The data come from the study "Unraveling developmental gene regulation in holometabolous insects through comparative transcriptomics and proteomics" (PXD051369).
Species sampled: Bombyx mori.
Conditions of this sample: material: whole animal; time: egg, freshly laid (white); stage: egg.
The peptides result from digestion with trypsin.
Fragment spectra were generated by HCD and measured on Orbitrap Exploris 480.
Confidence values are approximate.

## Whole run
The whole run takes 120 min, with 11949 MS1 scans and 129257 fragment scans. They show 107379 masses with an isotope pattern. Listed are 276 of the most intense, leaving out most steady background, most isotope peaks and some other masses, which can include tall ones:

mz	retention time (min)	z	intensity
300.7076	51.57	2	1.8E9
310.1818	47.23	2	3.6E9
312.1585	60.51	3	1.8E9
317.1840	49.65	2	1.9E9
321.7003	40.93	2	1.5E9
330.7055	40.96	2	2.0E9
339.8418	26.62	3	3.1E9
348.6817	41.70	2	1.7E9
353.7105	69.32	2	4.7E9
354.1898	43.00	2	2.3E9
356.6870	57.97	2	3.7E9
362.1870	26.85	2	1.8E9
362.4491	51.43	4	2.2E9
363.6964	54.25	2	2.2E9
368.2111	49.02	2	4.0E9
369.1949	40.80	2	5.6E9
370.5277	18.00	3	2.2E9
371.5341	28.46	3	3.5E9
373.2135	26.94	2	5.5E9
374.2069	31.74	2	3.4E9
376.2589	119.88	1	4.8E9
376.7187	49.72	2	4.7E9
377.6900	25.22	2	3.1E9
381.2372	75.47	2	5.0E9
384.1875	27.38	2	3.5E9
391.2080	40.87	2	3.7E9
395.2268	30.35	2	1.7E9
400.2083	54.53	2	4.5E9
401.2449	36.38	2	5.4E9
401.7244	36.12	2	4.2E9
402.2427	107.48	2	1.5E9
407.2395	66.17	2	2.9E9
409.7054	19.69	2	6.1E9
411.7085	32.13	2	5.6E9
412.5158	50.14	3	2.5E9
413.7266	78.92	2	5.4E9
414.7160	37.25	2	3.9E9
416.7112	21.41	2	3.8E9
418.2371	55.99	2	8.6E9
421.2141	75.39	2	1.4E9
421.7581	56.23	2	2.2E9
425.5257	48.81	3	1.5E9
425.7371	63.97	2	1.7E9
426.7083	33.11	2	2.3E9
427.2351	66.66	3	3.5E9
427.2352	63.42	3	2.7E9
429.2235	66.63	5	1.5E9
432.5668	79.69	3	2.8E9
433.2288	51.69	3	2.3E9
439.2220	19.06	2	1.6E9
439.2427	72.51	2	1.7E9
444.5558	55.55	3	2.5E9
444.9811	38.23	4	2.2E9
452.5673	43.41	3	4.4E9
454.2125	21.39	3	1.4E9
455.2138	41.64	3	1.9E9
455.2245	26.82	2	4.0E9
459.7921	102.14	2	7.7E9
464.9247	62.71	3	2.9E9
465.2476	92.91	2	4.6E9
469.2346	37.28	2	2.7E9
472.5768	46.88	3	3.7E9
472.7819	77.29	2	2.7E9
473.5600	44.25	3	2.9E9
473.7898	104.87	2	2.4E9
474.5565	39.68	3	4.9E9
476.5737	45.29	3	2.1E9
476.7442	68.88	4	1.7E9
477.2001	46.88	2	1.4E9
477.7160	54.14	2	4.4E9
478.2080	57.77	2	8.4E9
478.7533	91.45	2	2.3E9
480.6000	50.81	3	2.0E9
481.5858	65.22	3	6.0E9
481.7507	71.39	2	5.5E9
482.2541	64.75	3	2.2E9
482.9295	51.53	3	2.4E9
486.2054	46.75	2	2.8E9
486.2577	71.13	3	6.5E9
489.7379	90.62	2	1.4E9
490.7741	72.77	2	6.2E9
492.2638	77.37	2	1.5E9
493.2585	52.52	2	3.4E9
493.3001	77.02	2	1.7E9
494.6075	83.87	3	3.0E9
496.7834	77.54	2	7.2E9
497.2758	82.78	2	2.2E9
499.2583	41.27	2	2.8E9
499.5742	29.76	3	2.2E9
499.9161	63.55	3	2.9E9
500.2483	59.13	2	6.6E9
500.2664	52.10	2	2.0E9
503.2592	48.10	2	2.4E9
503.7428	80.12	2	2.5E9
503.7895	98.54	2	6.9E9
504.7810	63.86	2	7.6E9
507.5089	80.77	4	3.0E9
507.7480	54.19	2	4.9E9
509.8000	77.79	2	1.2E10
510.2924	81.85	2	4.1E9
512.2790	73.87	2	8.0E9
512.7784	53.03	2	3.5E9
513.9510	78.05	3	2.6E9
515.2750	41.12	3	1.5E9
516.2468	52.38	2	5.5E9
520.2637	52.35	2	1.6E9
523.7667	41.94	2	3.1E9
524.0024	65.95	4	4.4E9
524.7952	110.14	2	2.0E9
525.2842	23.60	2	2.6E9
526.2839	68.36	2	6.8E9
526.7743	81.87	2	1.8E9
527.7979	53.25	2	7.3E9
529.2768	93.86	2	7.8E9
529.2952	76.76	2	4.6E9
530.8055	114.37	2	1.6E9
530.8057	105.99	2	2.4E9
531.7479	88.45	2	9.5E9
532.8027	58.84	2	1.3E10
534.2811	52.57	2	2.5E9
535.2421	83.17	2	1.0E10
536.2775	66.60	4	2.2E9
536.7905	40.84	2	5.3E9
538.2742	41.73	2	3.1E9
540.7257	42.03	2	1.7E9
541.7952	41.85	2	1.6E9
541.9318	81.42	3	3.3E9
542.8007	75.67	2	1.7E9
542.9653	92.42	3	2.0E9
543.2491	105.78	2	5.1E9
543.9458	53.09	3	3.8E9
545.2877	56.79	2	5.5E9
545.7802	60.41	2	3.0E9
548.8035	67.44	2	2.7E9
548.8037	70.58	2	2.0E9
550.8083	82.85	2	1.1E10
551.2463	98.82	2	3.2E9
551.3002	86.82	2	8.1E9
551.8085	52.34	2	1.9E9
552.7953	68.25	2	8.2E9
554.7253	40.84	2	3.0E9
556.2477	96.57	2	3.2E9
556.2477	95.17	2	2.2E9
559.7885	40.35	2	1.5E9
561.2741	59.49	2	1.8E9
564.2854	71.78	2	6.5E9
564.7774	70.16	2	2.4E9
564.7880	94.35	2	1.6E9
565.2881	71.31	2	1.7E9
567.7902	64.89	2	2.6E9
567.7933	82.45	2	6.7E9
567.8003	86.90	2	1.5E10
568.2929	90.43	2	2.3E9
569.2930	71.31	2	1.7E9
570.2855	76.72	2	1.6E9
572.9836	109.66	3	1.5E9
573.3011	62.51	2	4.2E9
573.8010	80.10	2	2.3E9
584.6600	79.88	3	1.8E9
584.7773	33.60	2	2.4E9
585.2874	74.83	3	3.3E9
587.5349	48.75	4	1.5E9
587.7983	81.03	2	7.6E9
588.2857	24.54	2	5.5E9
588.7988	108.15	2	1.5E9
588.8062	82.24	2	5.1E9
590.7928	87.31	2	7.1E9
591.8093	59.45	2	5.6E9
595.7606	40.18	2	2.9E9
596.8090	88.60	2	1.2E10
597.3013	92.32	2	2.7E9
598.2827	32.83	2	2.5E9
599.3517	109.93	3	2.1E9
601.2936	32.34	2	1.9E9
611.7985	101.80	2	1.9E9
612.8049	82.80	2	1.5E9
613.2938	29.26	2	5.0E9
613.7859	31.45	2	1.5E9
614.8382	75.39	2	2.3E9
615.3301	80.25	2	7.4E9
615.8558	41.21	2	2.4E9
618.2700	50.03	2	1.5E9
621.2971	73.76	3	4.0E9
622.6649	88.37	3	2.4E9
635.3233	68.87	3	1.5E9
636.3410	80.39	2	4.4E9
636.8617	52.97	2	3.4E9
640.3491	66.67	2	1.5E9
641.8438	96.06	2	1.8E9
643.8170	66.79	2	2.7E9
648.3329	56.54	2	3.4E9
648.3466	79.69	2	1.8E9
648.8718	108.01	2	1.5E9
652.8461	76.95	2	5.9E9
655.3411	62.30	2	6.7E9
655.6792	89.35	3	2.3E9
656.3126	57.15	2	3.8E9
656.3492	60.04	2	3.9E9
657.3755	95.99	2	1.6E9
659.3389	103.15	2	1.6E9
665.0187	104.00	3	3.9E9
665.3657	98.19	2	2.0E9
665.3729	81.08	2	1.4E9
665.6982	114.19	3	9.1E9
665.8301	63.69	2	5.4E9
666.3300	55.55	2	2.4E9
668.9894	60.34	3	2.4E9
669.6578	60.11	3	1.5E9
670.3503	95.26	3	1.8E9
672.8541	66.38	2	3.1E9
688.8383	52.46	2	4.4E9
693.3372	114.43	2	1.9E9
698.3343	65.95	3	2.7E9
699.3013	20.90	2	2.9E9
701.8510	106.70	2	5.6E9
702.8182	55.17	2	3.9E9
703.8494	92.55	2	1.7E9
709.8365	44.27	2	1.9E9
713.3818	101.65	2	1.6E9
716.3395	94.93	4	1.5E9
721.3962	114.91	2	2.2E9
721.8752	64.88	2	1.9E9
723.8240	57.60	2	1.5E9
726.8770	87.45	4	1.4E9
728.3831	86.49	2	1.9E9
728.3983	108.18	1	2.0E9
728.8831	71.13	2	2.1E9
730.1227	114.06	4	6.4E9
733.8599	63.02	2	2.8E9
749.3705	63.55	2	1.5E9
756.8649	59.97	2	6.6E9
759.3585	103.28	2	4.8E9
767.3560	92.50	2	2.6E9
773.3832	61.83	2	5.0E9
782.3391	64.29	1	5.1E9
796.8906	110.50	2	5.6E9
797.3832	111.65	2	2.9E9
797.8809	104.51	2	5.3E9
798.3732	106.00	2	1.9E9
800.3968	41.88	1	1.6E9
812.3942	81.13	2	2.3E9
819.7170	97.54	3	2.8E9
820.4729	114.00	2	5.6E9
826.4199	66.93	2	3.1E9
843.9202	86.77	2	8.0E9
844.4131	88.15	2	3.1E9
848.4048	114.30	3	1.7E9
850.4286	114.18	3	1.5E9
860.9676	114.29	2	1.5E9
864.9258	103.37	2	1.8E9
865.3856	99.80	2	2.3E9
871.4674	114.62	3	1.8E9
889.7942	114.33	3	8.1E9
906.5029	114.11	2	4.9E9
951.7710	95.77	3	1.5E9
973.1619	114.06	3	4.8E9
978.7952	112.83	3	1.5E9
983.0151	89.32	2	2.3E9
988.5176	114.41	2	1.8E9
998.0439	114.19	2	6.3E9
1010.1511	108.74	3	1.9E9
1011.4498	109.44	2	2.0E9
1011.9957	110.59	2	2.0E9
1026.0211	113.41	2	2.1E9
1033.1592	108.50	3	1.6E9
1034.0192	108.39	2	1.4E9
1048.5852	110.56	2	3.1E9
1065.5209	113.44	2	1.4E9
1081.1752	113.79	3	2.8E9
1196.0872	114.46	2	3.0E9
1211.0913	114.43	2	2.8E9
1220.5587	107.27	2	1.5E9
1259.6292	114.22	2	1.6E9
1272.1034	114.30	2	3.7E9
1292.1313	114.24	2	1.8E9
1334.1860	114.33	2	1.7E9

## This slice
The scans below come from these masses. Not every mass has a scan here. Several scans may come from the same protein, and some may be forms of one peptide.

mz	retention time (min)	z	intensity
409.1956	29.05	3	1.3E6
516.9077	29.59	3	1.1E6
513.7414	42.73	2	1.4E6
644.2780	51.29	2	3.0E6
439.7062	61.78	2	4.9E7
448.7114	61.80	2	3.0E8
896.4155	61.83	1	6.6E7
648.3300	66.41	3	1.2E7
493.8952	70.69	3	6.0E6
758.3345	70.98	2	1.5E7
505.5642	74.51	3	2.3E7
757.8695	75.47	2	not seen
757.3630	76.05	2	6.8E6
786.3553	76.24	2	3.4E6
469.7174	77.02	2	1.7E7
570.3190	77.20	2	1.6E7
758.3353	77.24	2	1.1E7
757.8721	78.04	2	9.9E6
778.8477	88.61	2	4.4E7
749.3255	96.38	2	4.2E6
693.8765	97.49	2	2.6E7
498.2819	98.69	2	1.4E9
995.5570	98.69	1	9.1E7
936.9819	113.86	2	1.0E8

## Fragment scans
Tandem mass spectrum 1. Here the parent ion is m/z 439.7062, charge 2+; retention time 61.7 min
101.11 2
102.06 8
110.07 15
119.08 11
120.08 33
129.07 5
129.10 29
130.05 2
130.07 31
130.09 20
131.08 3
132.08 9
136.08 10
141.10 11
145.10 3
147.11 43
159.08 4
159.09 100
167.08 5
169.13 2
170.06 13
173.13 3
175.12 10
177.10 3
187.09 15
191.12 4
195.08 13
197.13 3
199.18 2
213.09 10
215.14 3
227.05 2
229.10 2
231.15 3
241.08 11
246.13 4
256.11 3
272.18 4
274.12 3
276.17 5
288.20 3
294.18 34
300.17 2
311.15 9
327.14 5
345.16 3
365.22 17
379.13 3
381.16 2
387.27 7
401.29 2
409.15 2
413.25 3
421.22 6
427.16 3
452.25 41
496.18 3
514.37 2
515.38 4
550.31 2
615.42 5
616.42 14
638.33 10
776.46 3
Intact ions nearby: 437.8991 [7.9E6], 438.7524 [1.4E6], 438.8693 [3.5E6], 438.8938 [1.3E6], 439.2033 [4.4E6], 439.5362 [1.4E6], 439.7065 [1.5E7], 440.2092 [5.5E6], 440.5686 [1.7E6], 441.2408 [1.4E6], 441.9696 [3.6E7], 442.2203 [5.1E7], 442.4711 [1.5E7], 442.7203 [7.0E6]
Peak identities:
Imm-K	101.11
a1	102.06
Imm-F	120.08
y1-H2O	129.10
y1-NH3	130.09
internal-SA-CO	131.08
y1	147.11
internal-SA	159.08
Imm-W	159.09
a2	213.09
b2	241.08
internal-WS-CO	246.13
internal-WS-H2O	256.11
internal-WS	274.12
y2-H2O	276.17
y2	294.18
y5-NH3++	311.15
internal-WSA-H2O	327.14
internal-WSA	345.16
y3	365.22
b3-H2O	409.15
b3	427.16
y4	452.25
b4-H2O	496.18
y5	638.33
Likeliest peptide: EE[Dehydrated]WSAFK
Probability correct: 50%
Not ruled out: E[Dehydrated]EWSAFK (40%)

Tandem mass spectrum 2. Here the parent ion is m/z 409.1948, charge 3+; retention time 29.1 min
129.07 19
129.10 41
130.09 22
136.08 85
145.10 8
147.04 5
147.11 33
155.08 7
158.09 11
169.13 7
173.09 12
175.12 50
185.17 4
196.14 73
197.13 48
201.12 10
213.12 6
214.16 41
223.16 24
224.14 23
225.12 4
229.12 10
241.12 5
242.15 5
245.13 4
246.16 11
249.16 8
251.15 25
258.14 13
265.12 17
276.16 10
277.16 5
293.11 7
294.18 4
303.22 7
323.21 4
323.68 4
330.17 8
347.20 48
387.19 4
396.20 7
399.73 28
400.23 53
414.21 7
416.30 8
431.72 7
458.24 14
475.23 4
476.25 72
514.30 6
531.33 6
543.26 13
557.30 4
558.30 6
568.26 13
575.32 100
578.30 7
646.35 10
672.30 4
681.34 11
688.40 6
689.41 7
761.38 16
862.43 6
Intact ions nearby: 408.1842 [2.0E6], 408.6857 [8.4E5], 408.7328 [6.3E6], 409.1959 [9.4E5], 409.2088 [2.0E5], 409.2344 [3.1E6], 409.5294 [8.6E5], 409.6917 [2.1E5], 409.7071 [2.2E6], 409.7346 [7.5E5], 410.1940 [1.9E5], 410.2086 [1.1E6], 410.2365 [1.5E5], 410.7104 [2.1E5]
Peak identities:
Imm-Y	136.08
y1-NH3	158.09
y1	175.12
a2	265.12
b2	293.11
y2	303.22
y5++	323.68
y3	416.30
y7++	431.72
y8-H2O++	458.24
y4-NH3	514.30
y4	531.33
y5	646.35
y6	761.38
y7	862.43
Likeliest peptide: YEATDDDIKR
Probability correct: 99%
Not ruled out: nothing close

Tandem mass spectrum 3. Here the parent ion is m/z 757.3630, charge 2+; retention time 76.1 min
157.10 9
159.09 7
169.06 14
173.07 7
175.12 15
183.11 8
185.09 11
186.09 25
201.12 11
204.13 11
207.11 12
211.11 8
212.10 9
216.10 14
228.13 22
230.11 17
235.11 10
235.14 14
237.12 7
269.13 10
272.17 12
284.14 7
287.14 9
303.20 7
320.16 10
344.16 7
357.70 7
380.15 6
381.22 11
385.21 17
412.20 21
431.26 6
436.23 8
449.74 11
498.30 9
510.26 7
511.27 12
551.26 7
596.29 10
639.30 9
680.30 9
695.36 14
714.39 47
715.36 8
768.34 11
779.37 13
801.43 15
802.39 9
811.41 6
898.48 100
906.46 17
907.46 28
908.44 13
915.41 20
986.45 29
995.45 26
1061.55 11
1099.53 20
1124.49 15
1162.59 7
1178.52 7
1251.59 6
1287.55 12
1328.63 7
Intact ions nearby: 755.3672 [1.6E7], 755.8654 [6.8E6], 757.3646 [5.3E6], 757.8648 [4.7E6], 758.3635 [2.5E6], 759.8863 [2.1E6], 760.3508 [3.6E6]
Peak identities:
y1	175.12
b2-NH3	211.11
b2	228.13
y3	436.23
y4	551.26
y5	680.30
y6	779.37
y8	995.45
Likeliest peptide: LNYKSEVEDNFR
Probability correct: 90%
Not ruled out: nothing close

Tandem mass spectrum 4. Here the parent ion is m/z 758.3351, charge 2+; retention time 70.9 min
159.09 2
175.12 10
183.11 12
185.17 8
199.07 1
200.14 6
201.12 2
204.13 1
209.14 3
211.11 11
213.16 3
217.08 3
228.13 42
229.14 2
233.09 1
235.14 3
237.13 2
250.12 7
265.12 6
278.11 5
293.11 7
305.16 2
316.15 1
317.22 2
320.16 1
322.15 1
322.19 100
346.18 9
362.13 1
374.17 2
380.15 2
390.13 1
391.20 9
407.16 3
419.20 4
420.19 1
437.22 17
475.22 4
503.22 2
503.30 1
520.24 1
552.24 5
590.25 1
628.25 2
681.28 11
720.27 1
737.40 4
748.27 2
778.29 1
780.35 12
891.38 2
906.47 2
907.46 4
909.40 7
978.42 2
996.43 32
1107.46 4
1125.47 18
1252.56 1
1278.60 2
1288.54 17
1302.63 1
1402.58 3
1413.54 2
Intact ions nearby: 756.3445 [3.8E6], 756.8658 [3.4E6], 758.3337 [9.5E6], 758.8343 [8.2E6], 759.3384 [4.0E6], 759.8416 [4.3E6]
Peak identities:
y1	175.12
internal-ES-H2O	199.07
a2	200.14
b2-NH3	211.11
internal-ES	217.08
b2	228.13
internal-NY-CO	250.12
internal-YE-CO	265.12
internal-NY	278.11
internal-YE	293.11
y2-NH3	305.16
internal-SEV	316.15
y2	322.19
internal-YES-H2O	362.13
b3-NH3	374.17
internal-YES	380.15
b3	391.20
internal-NYE	407.16
y3-H2O	419.20
y3-NH3	420.19
y3	437.22
b4-NH3	503.22
b4	520.24
y4	552.24
b5-NH3	590.25
y5	681.28
y6	780.35
y7-H2O	891.38
y7	909.40
y8-H2O	978.42
y8	996.43
y9-H2O	1107.46
y9	1125.47
y10	1288.54
y11	1402.58
Likeliest peptide: LNYESEVEDN[Deamidated]FR
Probability correct: 99%
Not ruled out: nothing close

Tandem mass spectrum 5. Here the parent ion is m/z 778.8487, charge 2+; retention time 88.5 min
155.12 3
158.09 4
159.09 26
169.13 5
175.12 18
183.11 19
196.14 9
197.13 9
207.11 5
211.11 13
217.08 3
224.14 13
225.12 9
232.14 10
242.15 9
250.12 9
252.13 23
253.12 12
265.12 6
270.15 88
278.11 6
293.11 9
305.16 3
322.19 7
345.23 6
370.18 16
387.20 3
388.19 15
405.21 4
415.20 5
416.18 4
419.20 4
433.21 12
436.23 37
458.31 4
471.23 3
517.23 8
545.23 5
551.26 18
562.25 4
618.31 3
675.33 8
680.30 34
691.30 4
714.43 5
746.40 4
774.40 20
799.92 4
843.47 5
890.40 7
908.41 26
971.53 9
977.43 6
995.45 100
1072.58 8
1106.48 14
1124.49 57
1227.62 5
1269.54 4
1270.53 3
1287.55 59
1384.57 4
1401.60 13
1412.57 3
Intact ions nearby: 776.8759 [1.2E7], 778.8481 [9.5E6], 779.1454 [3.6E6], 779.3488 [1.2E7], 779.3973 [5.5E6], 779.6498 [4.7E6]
Peak identities: -
Likeliest peptide: unassigned

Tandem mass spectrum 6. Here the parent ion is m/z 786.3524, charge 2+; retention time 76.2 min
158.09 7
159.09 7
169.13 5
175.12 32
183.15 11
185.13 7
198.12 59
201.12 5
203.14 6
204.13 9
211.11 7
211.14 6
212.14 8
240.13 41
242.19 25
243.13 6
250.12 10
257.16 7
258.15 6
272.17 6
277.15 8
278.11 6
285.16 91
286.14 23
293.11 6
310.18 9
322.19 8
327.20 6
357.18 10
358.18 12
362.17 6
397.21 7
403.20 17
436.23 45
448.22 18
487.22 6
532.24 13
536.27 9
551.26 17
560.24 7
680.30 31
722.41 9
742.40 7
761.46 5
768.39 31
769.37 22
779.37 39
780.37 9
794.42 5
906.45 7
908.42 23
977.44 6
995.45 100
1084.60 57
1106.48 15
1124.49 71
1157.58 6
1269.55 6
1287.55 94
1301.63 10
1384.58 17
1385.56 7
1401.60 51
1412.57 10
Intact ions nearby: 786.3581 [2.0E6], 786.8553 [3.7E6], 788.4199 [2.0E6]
Peak identities:
y1-NH3	158.09
y1	175.12
internal-NY-CO	250.12
a2	257.16
internal-NY	278.11
b2	285.16
internal-YE	293.11
y2	322.19
y3	436.23
b3	448.22
y4	551.26
b4-NH3	560.24
y5	680.30
y6	779.37
y7	908.42
y8-H2O	977.44
y8	995.45
y9-H2O	1106.48
y9	1124.49
y10-H2O	1269.55
y10	1287.55
y11-NH3	1384.58
y11	1401.60
Likeliest peptide: [Carbamidomethyl]-LNYESEVEDNFR
Probability correct: 80%
Not ruled out: other (20%)

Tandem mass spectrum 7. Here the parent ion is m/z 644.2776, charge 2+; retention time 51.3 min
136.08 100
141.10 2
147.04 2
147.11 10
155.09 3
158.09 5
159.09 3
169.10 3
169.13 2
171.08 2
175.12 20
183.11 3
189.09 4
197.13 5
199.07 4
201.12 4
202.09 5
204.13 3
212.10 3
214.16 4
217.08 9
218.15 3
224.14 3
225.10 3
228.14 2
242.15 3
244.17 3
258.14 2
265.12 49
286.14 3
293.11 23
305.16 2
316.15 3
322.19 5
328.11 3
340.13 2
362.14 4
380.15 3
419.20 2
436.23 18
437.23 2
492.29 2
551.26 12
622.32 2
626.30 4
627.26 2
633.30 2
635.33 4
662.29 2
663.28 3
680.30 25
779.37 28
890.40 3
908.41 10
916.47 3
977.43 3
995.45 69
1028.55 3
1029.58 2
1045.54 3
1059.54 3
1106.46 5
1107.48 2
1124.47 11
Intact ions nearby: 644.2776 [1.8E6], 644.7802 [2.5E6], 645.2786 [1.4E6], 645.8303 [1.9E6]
Peak identities:
Imm-Y	136.08
y1-NH3	158.09
y1	175.12
internal-ES-CO	189.09
internal-ES-H2O	199.07
internal-ES	217.08
a2	265.12
b2	293.11
y2-NH3	305.16
internal-SEV	316.15
y2	322.19
b3-H2O	362.14
b3	380.15
y3-NH3	419.20
y3	436.23
y4	551.26
y5-H2O	662.29
y5-NH3	663.28
y5	680.30
y6	779.37
y7-H2O	890.40
y7	908.41
y8-H2O	977.43
y8	995.45
y9	1124.47
Likeliest peptide: YESEVEDNFR
Probability correct: 99%
Not ruled out: nothing close

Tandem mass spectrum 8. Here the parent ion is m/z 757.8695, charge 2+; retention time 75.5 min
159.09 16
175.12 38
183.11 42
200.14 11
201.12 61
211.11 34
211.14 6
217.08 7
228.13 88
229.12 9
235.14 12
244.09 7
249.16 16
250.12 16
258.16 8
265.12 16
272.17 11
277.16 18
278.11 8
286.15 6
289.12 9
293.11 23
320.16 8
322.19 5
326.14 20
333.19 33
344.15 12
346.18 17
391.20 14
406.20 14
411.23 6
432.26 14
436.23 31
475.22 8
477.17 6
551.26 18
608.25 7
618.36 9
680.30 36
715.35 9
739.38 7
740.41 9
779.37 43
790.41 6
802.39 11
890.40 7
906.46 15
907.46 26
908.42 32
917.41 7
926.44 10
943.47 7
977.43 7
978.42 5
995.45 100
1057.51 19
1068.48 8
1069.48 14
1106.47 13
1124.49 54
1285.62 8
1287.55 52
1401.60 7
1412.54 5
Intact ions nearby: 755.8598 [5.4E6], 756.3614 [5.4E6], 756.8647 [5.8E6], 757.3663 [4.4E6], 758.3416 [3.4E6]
Peak identities:
y1	175.12
a2	200.14
b2-NH3	211.11
b2	228.13
y2	322.19
internal-VED-H2O	326.14
internal-VED	344.15
b3	391.20
y3	436.23
y4	551.26
y5	680.30
y6	779.37
y7-H2O	890.40
y7	908.42
y8-H2O	977.43
y8-NH3	978.42
y8	995.45
Likeliest peptide: LNYKSEVEDNFR picked at isotope +1
Probability correct: 99%
Not ruled out: nothing close

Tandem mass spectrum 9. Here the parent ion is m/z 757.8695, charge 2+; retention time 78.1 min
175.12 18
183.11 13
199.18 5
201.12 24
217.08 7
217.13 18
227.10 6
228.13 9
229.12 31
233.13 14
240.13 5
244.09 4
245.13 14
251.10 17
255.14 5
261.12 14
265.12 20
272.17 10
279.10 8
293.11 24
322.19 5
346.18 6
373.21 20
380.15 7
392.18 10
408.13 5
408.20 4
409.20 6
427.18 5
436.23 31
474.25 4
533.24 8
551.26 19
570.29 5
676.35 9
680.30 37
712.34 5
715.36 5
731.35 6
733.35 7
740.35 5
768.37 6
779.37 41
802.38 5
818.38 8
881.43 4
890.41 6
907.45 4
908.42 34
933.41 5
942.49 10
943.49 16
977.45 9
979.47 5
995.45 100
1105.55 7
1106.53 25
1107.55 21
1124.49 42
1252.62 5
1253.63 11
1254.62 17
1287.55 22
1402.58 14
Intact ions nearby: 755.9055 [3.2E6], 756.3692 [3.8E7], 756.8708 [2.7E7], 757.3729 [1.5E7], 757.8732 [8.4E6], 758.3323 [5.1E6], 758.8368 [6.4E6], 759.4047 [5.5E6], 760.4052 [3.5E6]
Peak identities:
y1	175.12
b2	228.13
y2	322.19
y3	436.23
y4	551.26
y5	680.30
y6	779.37
y7-H2O	890.41
y7	908.42
y8	995.45
Likeliest peptide: LNYKSEVEDNFR picked at isotope +1
Probability correct: 90%
Not ruled out: LN[Deamidated]YKSEVEDNFR (5%)

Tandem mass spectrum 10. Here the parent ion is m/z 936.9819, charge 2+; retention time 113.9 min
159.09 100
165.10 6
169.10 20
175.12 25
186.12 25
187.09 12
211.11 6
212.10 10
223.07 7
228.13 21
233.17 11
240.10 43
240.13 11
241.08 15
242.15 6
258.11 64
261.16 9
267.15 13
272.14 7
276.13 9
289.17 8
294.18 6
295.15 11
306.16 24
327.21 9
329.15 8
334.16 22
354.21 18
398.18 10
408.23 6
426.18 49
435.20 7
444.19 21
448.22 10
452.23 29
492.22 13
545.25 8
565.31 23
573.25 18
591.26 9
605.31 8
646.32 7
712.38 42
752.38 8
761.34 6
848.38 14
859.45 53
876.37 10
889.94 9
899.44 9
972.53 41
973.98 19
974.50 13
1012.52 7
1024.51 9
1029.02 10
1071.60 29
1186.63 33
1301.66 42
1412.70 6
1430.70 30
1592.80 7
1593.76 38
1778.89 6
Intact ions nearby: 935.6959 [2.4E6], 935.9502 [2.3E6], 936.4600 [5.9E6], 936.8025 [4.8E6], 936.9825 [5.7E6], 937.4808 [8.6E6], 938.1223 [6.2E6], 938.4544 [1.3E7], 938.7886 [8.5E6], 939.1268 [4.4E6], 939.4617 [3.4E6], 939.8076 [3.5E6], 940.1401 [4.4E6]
Peak identities: -
Likeliest peptide: not identified

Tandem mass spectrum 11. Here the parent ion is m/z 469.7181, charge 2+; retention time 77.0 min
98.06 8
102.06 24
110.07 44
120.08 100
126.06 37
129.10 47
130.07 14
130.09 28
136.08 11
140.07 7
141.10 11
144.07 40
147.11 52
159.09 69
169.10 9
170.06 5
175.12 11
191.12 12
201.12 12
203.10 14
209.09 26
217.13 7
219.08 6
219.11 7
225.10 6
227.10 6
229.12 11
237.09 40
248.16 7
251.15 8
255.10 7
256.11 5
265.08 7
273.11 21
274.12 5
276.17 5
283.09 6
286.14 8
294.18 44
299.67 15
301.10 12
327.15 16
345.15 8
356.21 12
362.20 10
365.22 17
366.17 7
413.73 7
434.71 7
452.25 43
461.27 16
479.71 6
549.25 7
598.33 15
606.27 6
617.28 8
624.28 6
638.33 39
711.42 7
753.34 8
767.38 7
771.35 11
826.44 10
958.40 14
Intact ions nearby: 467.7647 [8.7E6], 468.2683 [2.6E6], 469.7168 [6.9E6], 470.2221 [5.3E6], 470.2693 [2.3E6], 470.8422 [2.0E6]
Peak identities:
Imm-E	102.06
Imm-F	120.08
y1-H2O	129.10
y1-NH3	130.09
a1	144.07
y1	147.11
Imm-W	159.09
internal-AF-CO	191.12
internal-AF	219.11
internal-WS-H2O	256.11
a2	273.11
internal-WS	274.12
y2-H2O	276.17
b2-H2O	283.09
y2	294.18
b2	301.10
internal-WSA-H2O	327.15
internal-WSA	345.15
y3	365.22
y4	452.25
y5	638.33
y6	767.38
Likeliest peptide: [Acetyl]-EEWSAFK
Probability correct: 90%
Not ruled out: nothing close

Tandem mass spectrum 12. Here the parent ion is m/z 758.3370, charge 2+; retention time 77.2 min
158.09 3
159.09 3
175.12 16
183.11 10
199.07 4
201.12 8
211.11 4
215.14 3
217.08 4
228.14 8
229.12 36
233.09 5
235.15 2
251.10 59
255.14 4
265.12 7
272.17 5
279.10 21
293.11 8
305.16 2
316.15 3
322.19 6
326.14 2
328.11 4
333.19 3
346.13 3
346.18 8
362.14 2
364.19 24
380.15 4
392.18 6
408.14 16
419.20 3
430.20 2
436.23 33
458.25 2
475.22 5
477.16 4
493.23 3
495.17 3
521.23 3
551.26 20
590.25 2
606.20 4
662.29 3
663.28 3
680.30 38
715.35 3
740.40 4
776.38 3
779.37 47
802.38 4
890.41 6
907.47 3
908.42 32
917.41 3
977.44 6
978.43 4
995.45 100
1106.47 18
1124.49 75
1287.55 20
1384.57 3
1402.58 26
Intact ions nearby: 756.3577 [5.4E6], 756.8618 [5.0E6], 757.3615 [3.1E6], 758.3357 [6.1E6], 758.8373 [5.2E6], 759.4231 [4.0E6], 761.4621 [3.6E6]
The same precursor as scan 4, but 6 min later. A modification may sit on another residue here, which would move the fragments between the two sites. Shared peaks include scan 4's y1, y2 and y11.
Peak identities:
y1-NH3	158.09
y1	175.12
internal-ES-H2O	199.07
a2	201.12
b2-H2O	211.11
internal-ES	217.08
b2	229.12
internal-N[Deamidated]Y-CO	251.10
internal-YE-CO	265.12
internal-N[Deamidated]Y	279.10
internal-YE	293.11
y2-NH3	305.16
internal-SEV	316.15
y2	322.19
internal-ESE-H2O	328.11
internal-ESE	346.13
internal-YES-H2O	362.14
a3	364.19
internal-YES	380.15
b3	392.18
internal-N[Deamidated]YE	408.14
y3-NH3	419.20
y3	436.23
a4	493.23
internal-N[Deamidated]YES	495.17
b4	521.23
y4	551.26
b5-H2O	590.25
y5-H2O	662.29
y5-NH3	663.28
y5	680.30
y6	779.37
y7-H2O	890.41
y7	908.42
y8-H2O	977.44
y8-NH3	978.43
y8	995.45
y9-H2O	1106.47
y9	1124.49
y10	1287.55
y11-H2O	1384.57
y11	1402.58
Likeliest peptide: LN[Deamidated]YESEVEDNFR
Probability correct: 99%
Not ruled out: nothing close

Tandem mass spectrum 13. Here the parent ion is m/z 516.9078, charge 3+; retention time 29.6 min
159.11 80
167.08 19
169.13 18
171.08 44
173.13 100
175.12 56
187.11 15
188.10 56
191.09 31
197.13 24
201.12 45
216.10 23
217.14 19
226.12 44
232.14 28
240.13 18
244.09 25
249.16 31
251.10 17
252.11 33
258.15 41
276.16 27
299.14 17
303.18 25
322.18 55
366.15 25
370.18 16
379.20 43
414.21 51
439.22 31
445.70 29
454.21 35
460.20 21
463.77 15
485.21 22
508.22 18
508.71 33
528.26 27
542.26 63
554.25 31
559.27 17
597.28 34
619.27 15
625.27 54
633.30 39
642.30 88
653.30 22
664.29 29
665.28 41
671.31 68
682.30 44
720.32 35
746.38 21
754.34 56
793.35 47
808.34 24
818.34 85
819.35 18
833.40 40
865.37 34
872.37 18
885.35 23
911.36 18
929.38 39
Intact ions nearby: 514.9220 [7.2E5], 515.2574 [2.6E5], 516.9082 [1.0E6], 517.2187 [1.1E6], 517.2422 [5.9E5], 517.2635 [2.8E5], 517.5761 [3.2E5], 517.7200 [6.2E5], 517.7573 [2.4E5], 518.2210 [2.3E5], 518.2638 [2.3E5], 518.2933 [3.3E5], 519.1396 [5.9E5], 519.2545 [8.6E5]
Peak identities:
a2	249.16
y2-H2O	258.15
y2	276.16
internal-HNN	366.15
b6++	370.18
b3	414.21
y3	439.22
y7-NH3++	445.70
y7++	454.21
b4	528.26
y4	554.25
b5-NH3	625.27
b5	642.30
y5-H2O	664.29
y5-NH3	665.28
y5	682.30
y6-NH3	793.35
Likeliest peptide: YIHNNPQQDYEK
Probability correct: 99%
Not ruled out: nothing close

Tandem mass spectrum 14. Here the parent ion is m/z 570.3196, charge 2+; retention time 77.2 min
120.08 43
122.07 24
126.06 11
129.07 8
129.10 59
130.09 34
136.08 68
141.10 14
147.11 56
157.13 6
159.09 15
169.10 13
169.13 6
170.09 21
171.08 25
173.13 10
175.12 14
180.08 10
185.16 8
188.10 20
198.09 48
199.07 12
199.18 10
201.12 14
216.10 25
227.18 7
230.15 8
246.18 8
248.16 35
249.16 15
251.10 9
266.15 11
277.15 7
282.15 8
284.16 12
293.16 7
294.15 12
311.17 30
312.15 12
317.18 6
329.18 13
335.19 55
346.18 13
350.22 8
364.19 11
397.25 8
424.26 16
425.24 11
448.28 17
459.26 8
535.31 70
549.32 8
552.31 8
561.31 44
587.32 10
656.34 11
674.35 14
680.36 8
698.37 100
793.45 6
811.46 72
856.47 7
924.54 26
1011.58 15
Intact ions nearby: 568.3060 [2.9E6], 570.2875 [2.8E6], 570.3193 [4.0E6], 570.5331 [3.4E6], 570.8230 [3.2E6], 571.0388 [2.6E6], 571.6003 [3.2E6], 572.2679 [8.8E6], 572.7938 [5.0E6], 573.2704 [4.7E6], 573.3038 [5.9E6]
Peak identities:
Imm-W	159.09
y1	175.12
a2	188.10
b2-H2O	198.09
b2-NH3	199.07
b2	216.10
b3-H2O	311.17
b3-NH3	312.15
b3	329.18
internal-HLV	350.22
parent-H2O++	561.31
y6-H2O	793.45
y6	811.46
y7	924.54
y8	1011.58
Likeliest peptide: QSIWTHLVR
Probability correct: 95%
Not ruled out: nothing close

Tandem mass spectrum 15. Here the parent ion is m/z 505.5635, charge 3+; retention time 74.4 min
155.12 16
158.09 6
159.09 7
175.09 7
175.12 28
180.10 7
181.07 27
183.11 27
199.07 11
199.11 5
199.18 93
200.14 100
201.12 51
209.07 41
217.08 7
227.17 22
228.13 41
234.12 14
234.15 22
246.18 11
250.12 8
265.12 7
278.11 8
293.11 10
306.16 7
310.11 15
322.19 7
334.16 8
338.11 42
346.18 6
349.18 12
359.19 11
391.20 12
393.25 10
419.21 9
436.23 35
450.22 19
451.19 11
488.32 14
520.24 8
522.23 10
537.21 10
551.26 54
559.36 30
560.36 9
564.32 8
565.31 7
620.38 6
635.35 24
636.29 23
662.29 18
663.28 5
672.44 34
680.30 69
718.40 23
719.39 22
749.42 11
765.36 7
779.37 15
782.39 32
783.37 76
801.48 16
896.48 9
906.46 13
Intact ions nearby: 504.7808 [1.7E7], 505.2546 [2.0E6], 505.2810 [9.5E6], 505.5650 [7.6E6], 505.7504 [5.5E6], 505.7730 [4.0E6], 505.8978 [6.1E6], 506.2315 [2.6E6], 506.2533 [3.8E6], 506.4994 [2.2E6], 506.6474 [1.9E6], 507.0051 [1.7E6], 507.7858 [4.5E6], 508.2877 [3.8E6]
Compared with scan 4, this peptide measures about 0.99 Da lighter. Shared peaks include scan 4's b2, b4, y1 and y2. Shifted by that mass: that scan's y3 to 436.23, y4 to 551.26, y5 to 680.30, y6 to 779.37.
Peak identities:
y1-NH3	158.09
y1	175.12
a2	200.14
b2	228.13
y2	322.19
y3-NH3	419.21
y3	436.23
b4	520.24
y4	551.26
y5-H2O	662.29
y5-NH3	663.28
y5	680.30
y6	779.37
Likeliest peptide: LNYESEVEDNFR
Probability correct: 99%
Not ruled out: nothing close

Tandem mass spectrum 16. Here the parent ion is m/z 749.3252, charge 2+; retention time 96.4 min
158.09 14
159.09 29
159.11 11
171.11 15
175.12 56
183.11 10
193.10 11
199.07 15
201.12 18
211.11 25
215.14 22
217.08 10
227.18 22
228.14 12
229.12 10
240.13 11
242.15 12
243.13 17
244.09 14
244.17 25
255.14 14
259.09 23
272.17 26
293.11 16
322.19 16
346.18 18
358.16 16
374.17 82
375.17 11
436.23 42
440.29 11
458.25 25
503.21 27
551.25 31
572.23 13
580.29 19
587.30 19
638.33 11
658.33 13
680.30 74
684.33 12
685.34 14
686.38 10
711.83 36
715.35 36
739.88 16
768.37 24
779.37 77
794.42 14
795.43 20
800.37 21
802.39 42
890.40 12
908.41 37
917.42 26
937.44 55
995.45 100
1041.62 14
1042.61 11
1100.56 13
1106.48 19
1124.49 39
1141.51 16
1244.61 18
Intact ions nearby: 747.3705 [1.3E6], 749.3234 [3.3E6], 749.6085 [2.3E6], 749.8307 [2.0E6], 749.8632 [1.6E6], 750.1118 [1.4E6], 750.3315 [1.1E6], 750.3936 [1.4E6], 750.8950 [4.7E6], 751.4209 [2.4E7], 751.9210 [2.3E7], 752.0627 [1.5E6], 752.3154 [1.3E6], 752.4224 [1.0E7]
Relative to scan 15, this peptide measures about 17.03 Da lighter. Shared peaks include that scan's y1, y2, y3, y4, y5 and y6. Shifted by that mass: that scan's b2 to 211.11, b4 to 503.21.
Peak identities:
y1-NH3	158.09
y1	175.12
a2	183.11
b2-H2O	193.10
internal-ES-H2O	199.07
internal-EV-CO	201.12
b2	211.11
internal-ES	217.08
internal-EV	229.12
internal-YE	293.11
y2	322.19
a3	346.18
internal-EVE	358.16
b3	374.17
y3	436.23
b4	503.21
y4	551.25
b5-H2O	572.23
y5	680.30
y6	779.37
y7-H2O	890.40
y7	908.41
y8	995.45
y9-H2O	1106.48
y9	1124.49
Likeliest peptide: LN[Ammonia-loss]YESEVEDNFR
Probability correct: 70%
Not ruled out: other (30%)

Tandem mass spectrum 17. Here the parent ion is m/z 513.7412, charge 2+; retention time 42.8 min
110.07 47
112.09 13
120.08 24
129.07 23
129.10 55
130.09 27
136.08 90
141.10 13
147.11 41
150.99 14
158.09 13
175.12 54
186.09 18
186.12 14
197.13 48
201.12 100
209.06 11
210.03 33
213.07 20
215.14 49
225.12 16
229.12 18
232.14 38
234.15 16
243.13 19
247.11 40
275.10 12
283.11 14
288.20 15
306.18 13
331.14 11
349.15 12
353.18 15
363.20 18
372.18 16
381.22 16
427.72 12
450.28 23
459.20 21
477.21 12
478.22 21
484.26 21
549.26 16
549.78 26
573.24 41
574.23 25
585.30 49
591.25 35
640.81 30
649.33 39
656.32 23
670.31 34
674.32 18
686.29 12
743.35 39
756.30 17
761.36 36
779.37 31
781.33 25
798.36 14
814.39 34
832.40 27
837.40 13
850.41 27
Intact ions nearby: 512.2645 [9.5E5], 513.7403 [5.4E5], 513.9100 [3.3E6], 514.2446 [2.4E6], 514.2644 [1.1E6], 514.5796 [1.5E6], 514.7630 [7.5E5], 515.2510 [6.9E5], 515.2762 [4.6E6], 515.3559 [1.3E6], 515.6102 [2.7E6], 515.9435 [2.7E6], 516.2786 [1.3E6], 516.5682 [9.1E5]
Peak identities:
Imm-F	120.08
y1-H2O	129.10
y1-NH3	130.09
y1	147.11
a2	201.12
b2	229.12
y2	234.15
y3-H2O	363.20
y3	381.22
y4-H2O	478.22
y6	670.31
y7-NH3	781.33
y7	798.36
Likeliest peptide: DLQSSDFSK
Probability correct: 99%
Not ruled out: nothing close

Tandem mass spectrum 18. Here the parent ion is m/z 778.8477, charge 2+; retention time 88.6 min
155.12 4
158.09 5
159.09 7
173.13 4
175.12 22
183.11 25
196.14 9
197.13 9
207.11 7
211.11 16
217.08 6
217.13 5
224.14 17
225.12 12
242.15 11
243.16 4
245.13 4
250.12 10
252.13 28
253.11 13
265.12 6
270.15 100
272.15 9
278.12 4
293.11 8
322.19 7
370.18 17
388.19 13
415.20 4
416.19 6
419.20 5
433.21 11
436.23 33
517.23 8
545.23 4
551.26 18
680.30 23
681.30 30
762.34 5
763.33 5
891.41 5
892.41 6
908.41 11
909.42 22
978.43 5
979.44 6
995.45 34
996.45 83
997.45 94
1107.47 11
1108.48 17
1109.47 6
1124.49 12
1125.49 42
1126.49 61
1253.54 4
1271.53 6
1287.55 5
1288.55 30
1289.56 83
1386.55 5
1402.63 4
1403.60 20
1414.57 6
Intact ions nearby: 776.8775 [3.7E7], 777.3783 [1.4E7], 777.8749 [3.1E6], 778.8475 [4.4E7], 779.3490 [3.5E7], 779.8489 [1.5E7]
Compared with scan 15, the neutral mass is about 42.01 Da heavier. Shared peaks include that scan's y1, y2, y3, y4 and y5. Moved by the same mass: that scan's b2 to 270.15.
Peak identities:
y1-NH3	158.09
y1	175.12
a2	242.15
b2-H2O	252.13
b2	270.15
y2	322.19
b3-H2O	415.20
y3-NH3	419.20
b3	433.21
y3	436.23
b4-NH3	545.23
y4	551.26
y5	680.30
y6-NH3	762.34
y7	908.41
y8	995.45
y9	1124.49
y10	1287.55
Likeliest peptide: [Acetyl]-LNYESEVEDNFR
Probability correct: 55%
Not ruled out: other (45%)

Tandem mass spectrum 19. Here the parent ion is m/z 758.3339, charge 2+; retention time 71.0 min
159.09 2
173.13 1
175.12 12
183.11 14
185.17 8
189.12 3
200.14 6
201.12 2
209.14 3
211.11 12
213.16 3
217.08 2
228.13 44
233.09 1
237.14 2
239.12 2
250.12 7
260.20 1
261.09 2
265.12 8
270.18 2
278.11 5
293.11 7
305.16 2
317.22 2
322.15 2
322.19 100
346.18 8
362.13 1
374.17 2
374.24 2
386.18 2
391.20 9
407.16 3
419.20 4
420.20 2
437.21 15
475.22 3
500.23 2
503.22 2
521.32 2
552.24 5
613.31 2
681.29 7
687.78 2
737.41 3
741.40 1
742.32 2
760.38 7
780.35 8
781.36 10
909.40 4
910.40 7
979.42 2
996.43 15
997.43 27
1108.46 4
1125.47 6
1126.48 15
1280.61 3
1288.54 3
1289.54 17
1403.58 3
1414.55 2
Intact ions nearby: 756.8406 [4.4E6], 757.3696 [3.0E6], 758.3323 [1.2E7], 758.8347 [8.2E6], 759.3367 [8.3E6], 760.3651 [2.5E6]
Same precursor as scan 4 and at about the same time. The peaks in common include scan 4's y3, y4, y5, y6, y7, y8, y9 and y10.
Peak identities:
y1	175.12
a2	200.14
b2-NH3	211.11
internal-ES	217.08
b2	228.13
internal-NY-CO	250.12
internal-YE-CO	265.12
internal-NY	278.11
internal-YE	293.11
y2-NH3	305.16
y2	322.19
b3-NH3	374.17
b3	391.20
internal-NYE	407.16
y3-H2O	419.20
y3	437.21
b4-NH3	503.22
y4	552.24
y5	681.29
y6	780.35
y7	909.40
y8	996.43
y9	1125.47
y10	1288.54
Likeliest peptide: LNYESEVEDN[Deamidated]FR
Probability correct: 99%
Not ruled out: nothing close

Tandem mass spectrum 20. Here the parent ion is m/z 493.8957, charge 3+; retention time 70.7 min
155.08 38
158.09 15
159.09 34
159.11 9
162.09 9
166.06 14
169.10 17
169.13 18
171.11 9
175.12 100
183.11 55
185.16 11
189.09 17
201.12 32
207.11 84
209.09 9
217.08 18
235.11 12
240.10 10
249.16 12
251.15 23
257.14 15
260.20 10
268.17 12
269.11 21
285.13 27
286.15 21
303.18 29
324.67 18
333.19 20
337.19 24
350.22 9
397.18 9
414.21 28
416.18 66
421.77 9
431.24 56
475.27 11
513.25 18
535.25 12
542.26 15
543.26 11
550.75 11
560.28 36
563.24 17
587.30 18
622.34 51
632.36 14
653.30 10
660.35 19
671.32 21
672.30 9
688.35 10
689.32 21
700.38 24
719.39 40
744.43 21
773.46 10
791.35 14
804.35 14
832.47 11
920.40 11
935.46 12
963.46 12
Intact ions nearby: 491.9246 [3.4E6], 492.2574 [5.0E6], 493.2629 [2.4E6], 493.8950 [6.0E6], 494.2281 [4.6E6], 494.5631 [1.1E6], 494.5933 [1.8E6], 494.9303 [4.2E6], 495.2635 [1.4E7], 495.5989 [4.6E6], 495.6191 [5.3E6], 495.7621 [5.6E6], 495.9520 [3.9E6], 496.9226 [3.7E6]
Peak identities:
y1-NH3	158.09
y1	175.12
y2-NH3	286.15
y2	303.18
y3-NH3	414.21
b3	416.18
y3	431.24
internal-HFLD	513.25
a4	535.25
y4-H2O	542.26
y4	560.28
b4	563.24
y5-H2O	671.32
y5	689.32
b6	791.35
y6	804.35
b7	920.40
Likeliest peptide: FMHFLDEEQQR
Probability correct: 99%
Not ruled out: nothing close

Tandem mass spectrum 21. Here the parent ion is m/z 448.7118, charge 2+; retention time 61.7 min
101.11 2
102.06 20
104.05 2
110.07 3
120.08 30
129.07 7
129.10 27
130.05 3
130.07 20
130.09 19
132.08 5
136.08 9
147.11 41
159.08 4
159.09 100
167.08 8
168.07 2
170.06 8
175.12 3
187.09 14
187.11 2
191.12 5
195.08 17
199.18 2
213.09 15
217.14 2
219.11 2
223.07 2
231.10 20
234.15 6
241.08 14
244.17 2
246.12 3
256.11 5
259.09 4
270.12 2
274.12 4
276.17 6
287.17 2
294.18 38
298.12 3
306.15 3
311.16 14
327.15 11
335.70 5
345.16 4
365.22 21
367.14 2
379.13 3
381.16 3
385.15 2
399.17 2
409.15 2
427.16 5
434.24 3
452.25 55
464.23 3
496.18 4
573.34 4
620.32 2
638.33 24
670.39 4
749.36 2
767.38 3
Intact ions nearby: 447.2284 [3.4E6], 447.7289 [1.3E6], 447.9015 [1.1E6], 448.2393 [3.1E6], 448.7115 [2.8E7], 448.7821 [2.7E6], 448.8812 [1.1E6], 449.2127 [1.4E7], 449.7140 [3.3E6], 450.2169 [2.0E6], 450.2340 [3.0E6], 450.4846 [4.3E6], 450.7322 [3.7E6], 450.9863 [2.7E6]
Relative to scan 11, this peptide measures about 42.01 Da lighter. Shared peaks include that scan's y1, y2, y3, y4, y5 and y6. Shifted by that mass: scan 11's b2 to 259.09.
Peak identities:
Imm-K	101.11
a1	102.06
Imm-F	120.08
y1-H2O	129.10
y1-NH3	130.09
y1	147.11
internal-SA	159.08
Imm-W	159.09
internal-AF-CO	191.12
internal-AF	219.11
a2	231.10
b2-H2O	241.08
internal-WS-CO	246.12
internal-WS-H2O	256.11
b2	259.09
internal-WS	274.12
y2-H2O	276.17
y2	294.18
internal-SAF	306.15
y5-NH3++	311.16
internal-WSA-H2O	327.15
internal-WSA	345.16
y3	365.22
b3-H2O	427.16
y4-H2O	434.24
y4	452.25
y5-H2O	620.32
y5	638.33
y6-H2O	749.36
y6	767.38
Likeliest peptide: EEWSAFK
Probability correct: 99%
Not ruled out: nothing close

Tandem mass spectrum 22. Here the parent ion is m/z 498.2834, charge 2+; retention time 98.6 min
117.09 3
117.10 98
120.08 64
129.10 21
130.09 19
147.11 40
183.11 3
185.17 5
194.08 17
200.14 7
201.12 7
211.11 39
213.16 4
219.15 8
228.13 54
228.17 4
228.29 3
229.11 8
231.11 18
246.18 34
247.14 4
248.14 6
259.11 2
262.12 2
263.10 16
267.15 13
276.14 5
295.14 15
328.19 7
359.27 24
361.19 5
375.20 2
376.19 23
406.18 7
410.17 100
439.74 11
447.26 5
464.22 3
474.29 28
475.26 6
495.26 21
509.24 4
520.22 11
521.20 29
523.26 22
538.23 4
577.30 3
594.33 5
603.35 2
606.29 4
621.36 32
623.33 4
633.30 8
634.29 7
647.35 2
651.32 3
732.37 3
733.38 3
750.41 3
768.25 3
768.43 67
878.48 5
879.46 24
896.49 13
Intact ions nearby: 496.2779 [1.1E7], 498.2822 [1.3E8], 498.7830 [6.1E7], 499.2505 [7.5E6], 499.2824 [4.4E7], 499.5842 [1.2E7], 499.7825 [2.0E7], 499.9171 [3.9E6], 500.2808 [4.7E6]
Peak identities:
Imm-F	120.08
y1-H2O	129.10
y1-NH3	130.09
y1	147.11
internal-LV-CO	185.17
a2	200.14
b2-NH3	211.11
internal-LV	213.16
b2	228.13
y2-H2O	228.17
y2	246.18
internal-QF-CO	248.14
internal-FD	263.10
internal-FF-CO	267.15
internal-QF	276.14
internal-FF	295.14
internal-DLV	328.19
y3	359.27
b3	375.20
internal-FDL	376.19
internal-FFD	410.17
y7-H2O++	439.74
y4	474.29
internal-FDLV	475.26
internal-FFDL	523.26
internal-QFFD	538.23
y5-H2O	603.35
y5	621.36
b6-H2O	732.37
y6	768.43
y7-H2O	878.48
y7-NH3	879.46
y7	896.49
Likeliest peptide: VQFFDLVK
Probability correct: 99%
Not ruled out: nothing close

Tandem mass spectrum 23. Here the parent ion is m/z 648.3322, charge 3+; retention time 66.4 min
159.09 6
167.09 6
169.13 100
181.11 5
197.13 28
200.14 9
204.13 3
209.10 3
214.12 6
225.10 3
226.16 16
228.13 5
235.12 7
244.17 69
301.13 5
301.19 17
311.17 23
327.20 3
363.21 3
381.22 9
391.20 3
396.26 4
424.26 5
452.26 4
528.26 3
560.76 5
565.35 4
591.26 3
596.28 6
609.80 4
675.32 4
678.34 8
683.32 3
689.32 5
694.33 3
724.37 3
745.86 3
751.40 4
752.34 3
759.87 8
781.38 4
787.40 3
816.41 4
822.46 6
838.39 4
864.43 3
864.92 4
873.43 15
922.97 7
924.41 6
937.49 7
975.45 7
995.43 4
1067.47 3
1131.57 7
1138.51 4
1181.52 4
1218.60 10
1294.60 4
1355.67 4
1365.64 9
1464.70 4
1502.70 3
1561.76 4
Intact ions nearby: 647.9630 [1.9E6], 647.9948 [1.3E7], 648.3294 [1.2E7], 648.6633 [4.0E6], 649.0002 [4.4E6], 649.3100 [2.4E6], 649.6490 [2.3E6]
Peak identities:
b2	214.12
b3	311.17
a4	396.26
b4	424.26
y13++	759.87
y14++	816.41
y15++	864.92
Likeliest peptide: NVPLLGDENSSREQVER picked at isotope +1
Probability correct: 35%
Not ruled out: other (65%)

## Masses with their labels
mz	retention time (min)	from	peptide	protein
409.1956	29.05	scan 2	YEATDDDIKR	DnaJ homolog subfamily C member 2 (H6VTR3)
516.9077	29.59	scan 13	YIHNNPQQDYEK	NADH dehydrogenase [ubiquinone] 1 beta subcomplex subunit 5, mitochondrial (B5A989)
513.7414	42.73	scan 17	DLQSSDFSK	DnaJ homolog subfamily C member 2 (H6VTR3)
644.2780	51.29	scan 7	YESEVEDNFR	Fibroinase (Q6T9Z7)
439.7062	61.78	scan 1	EE[Dehydrated]WSAFK (site uncertain)	Fibroinase (Q6T9Z7)
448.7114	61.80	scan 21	EEWSAFK	Fibroinase (Q6T9Z7)
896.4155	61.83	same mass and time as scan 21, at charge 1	EEWSAFK	Fibroinase (Q6T9Z7)
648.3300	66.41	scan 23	NVPLLGDENSSREQVER picked at isotope +1 (only a guess)	DnaJ homolog subfamily C member 2 (H6VTR3), if the peptide is right
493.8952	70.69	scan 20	FMHFLDEEQQR	NADH dehydrogenase [ubiquinone] 1 beta subcomplex subunit 5, mitochondrial (B5A989)
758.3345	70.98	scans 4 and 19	LNYESEVEDN[Deamidated]FR	Fibroinase (Q6T9Z7)
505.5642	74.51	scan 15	LNYESEVEDNFR	Fibroinase (Q6T9Z7)
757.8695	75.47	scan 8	LNYKSEVEDNFR picked at isotope +1	a variant or close relative of Fibroinase (Q6T9Z7)
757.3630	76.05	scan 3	LNYKSEVEDNFR	a variant or close relative of Fibroinase (Q6T9Z7)
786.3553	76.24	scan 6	[Carbamidomethyl]-LNYESEVEDNFR (uncertain)	Fibroinase (Q6T9Z7), if the peptide is right
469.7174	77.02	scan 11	[Acetyl]-EEWSAFK	Fibroinase (Q6T9Z7)
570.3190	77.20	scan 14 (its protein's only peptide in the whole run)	QSIWTHLVR	ABC transporter G family member 23 (A0A8R2M9F8) (rests on one peptide)
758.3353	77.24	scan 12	LN[Deamidated]YESEVEDNFR	Fibroinase (Q6T9Z7)
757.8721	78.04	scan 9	LNYKSEVEDNFR picked at isotope +1	a variant or close relative of Fibroinase (Q6T9Z7)
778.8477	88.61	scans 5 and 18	[Acetyl]-LNYESEVEDNFR (uncertain)	Fibroinase (Q6T9Z7), if the peptide is right
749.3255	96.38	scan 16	LN[Ammonia-loss]YESEVEDNFR (uncertain)	Fibroinase (Q6T9Z7), if the peptide is right
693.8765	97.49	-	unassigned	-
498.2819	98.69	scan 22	VQFFDLVK	Fibroinase (Q6T9Z7)
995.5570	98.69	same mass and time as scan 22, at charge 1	VQFFDLVK	Fibroinase (Q6T9Z7)
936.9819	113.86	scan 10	unassigned	-

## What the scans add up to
- Scans 1, 3, 4, 7, 8, 9, 11, 12, 15, 19, 21 and 22: 5 peptides of Fibroinase (Q6T9Z7) or of its close relatives. Scans 6, 16 and 18 may belong here too.
- Scans 2 and 17: 2 peptides of DnaJ homolog subfamily C member 2 (101746621, H6VTR3). These scans cover residues 91-100 and 488-496 of its 609 residues. Scan 23 may belong here too.
- Scans 13 and 20: 2 peptides of NADH dehydrogenase [ubiquinone] 1 beta subcomplex subunit 5, mitochondrial (100174851, B5A989). These scans cover residues 115-137 of its 190 residues.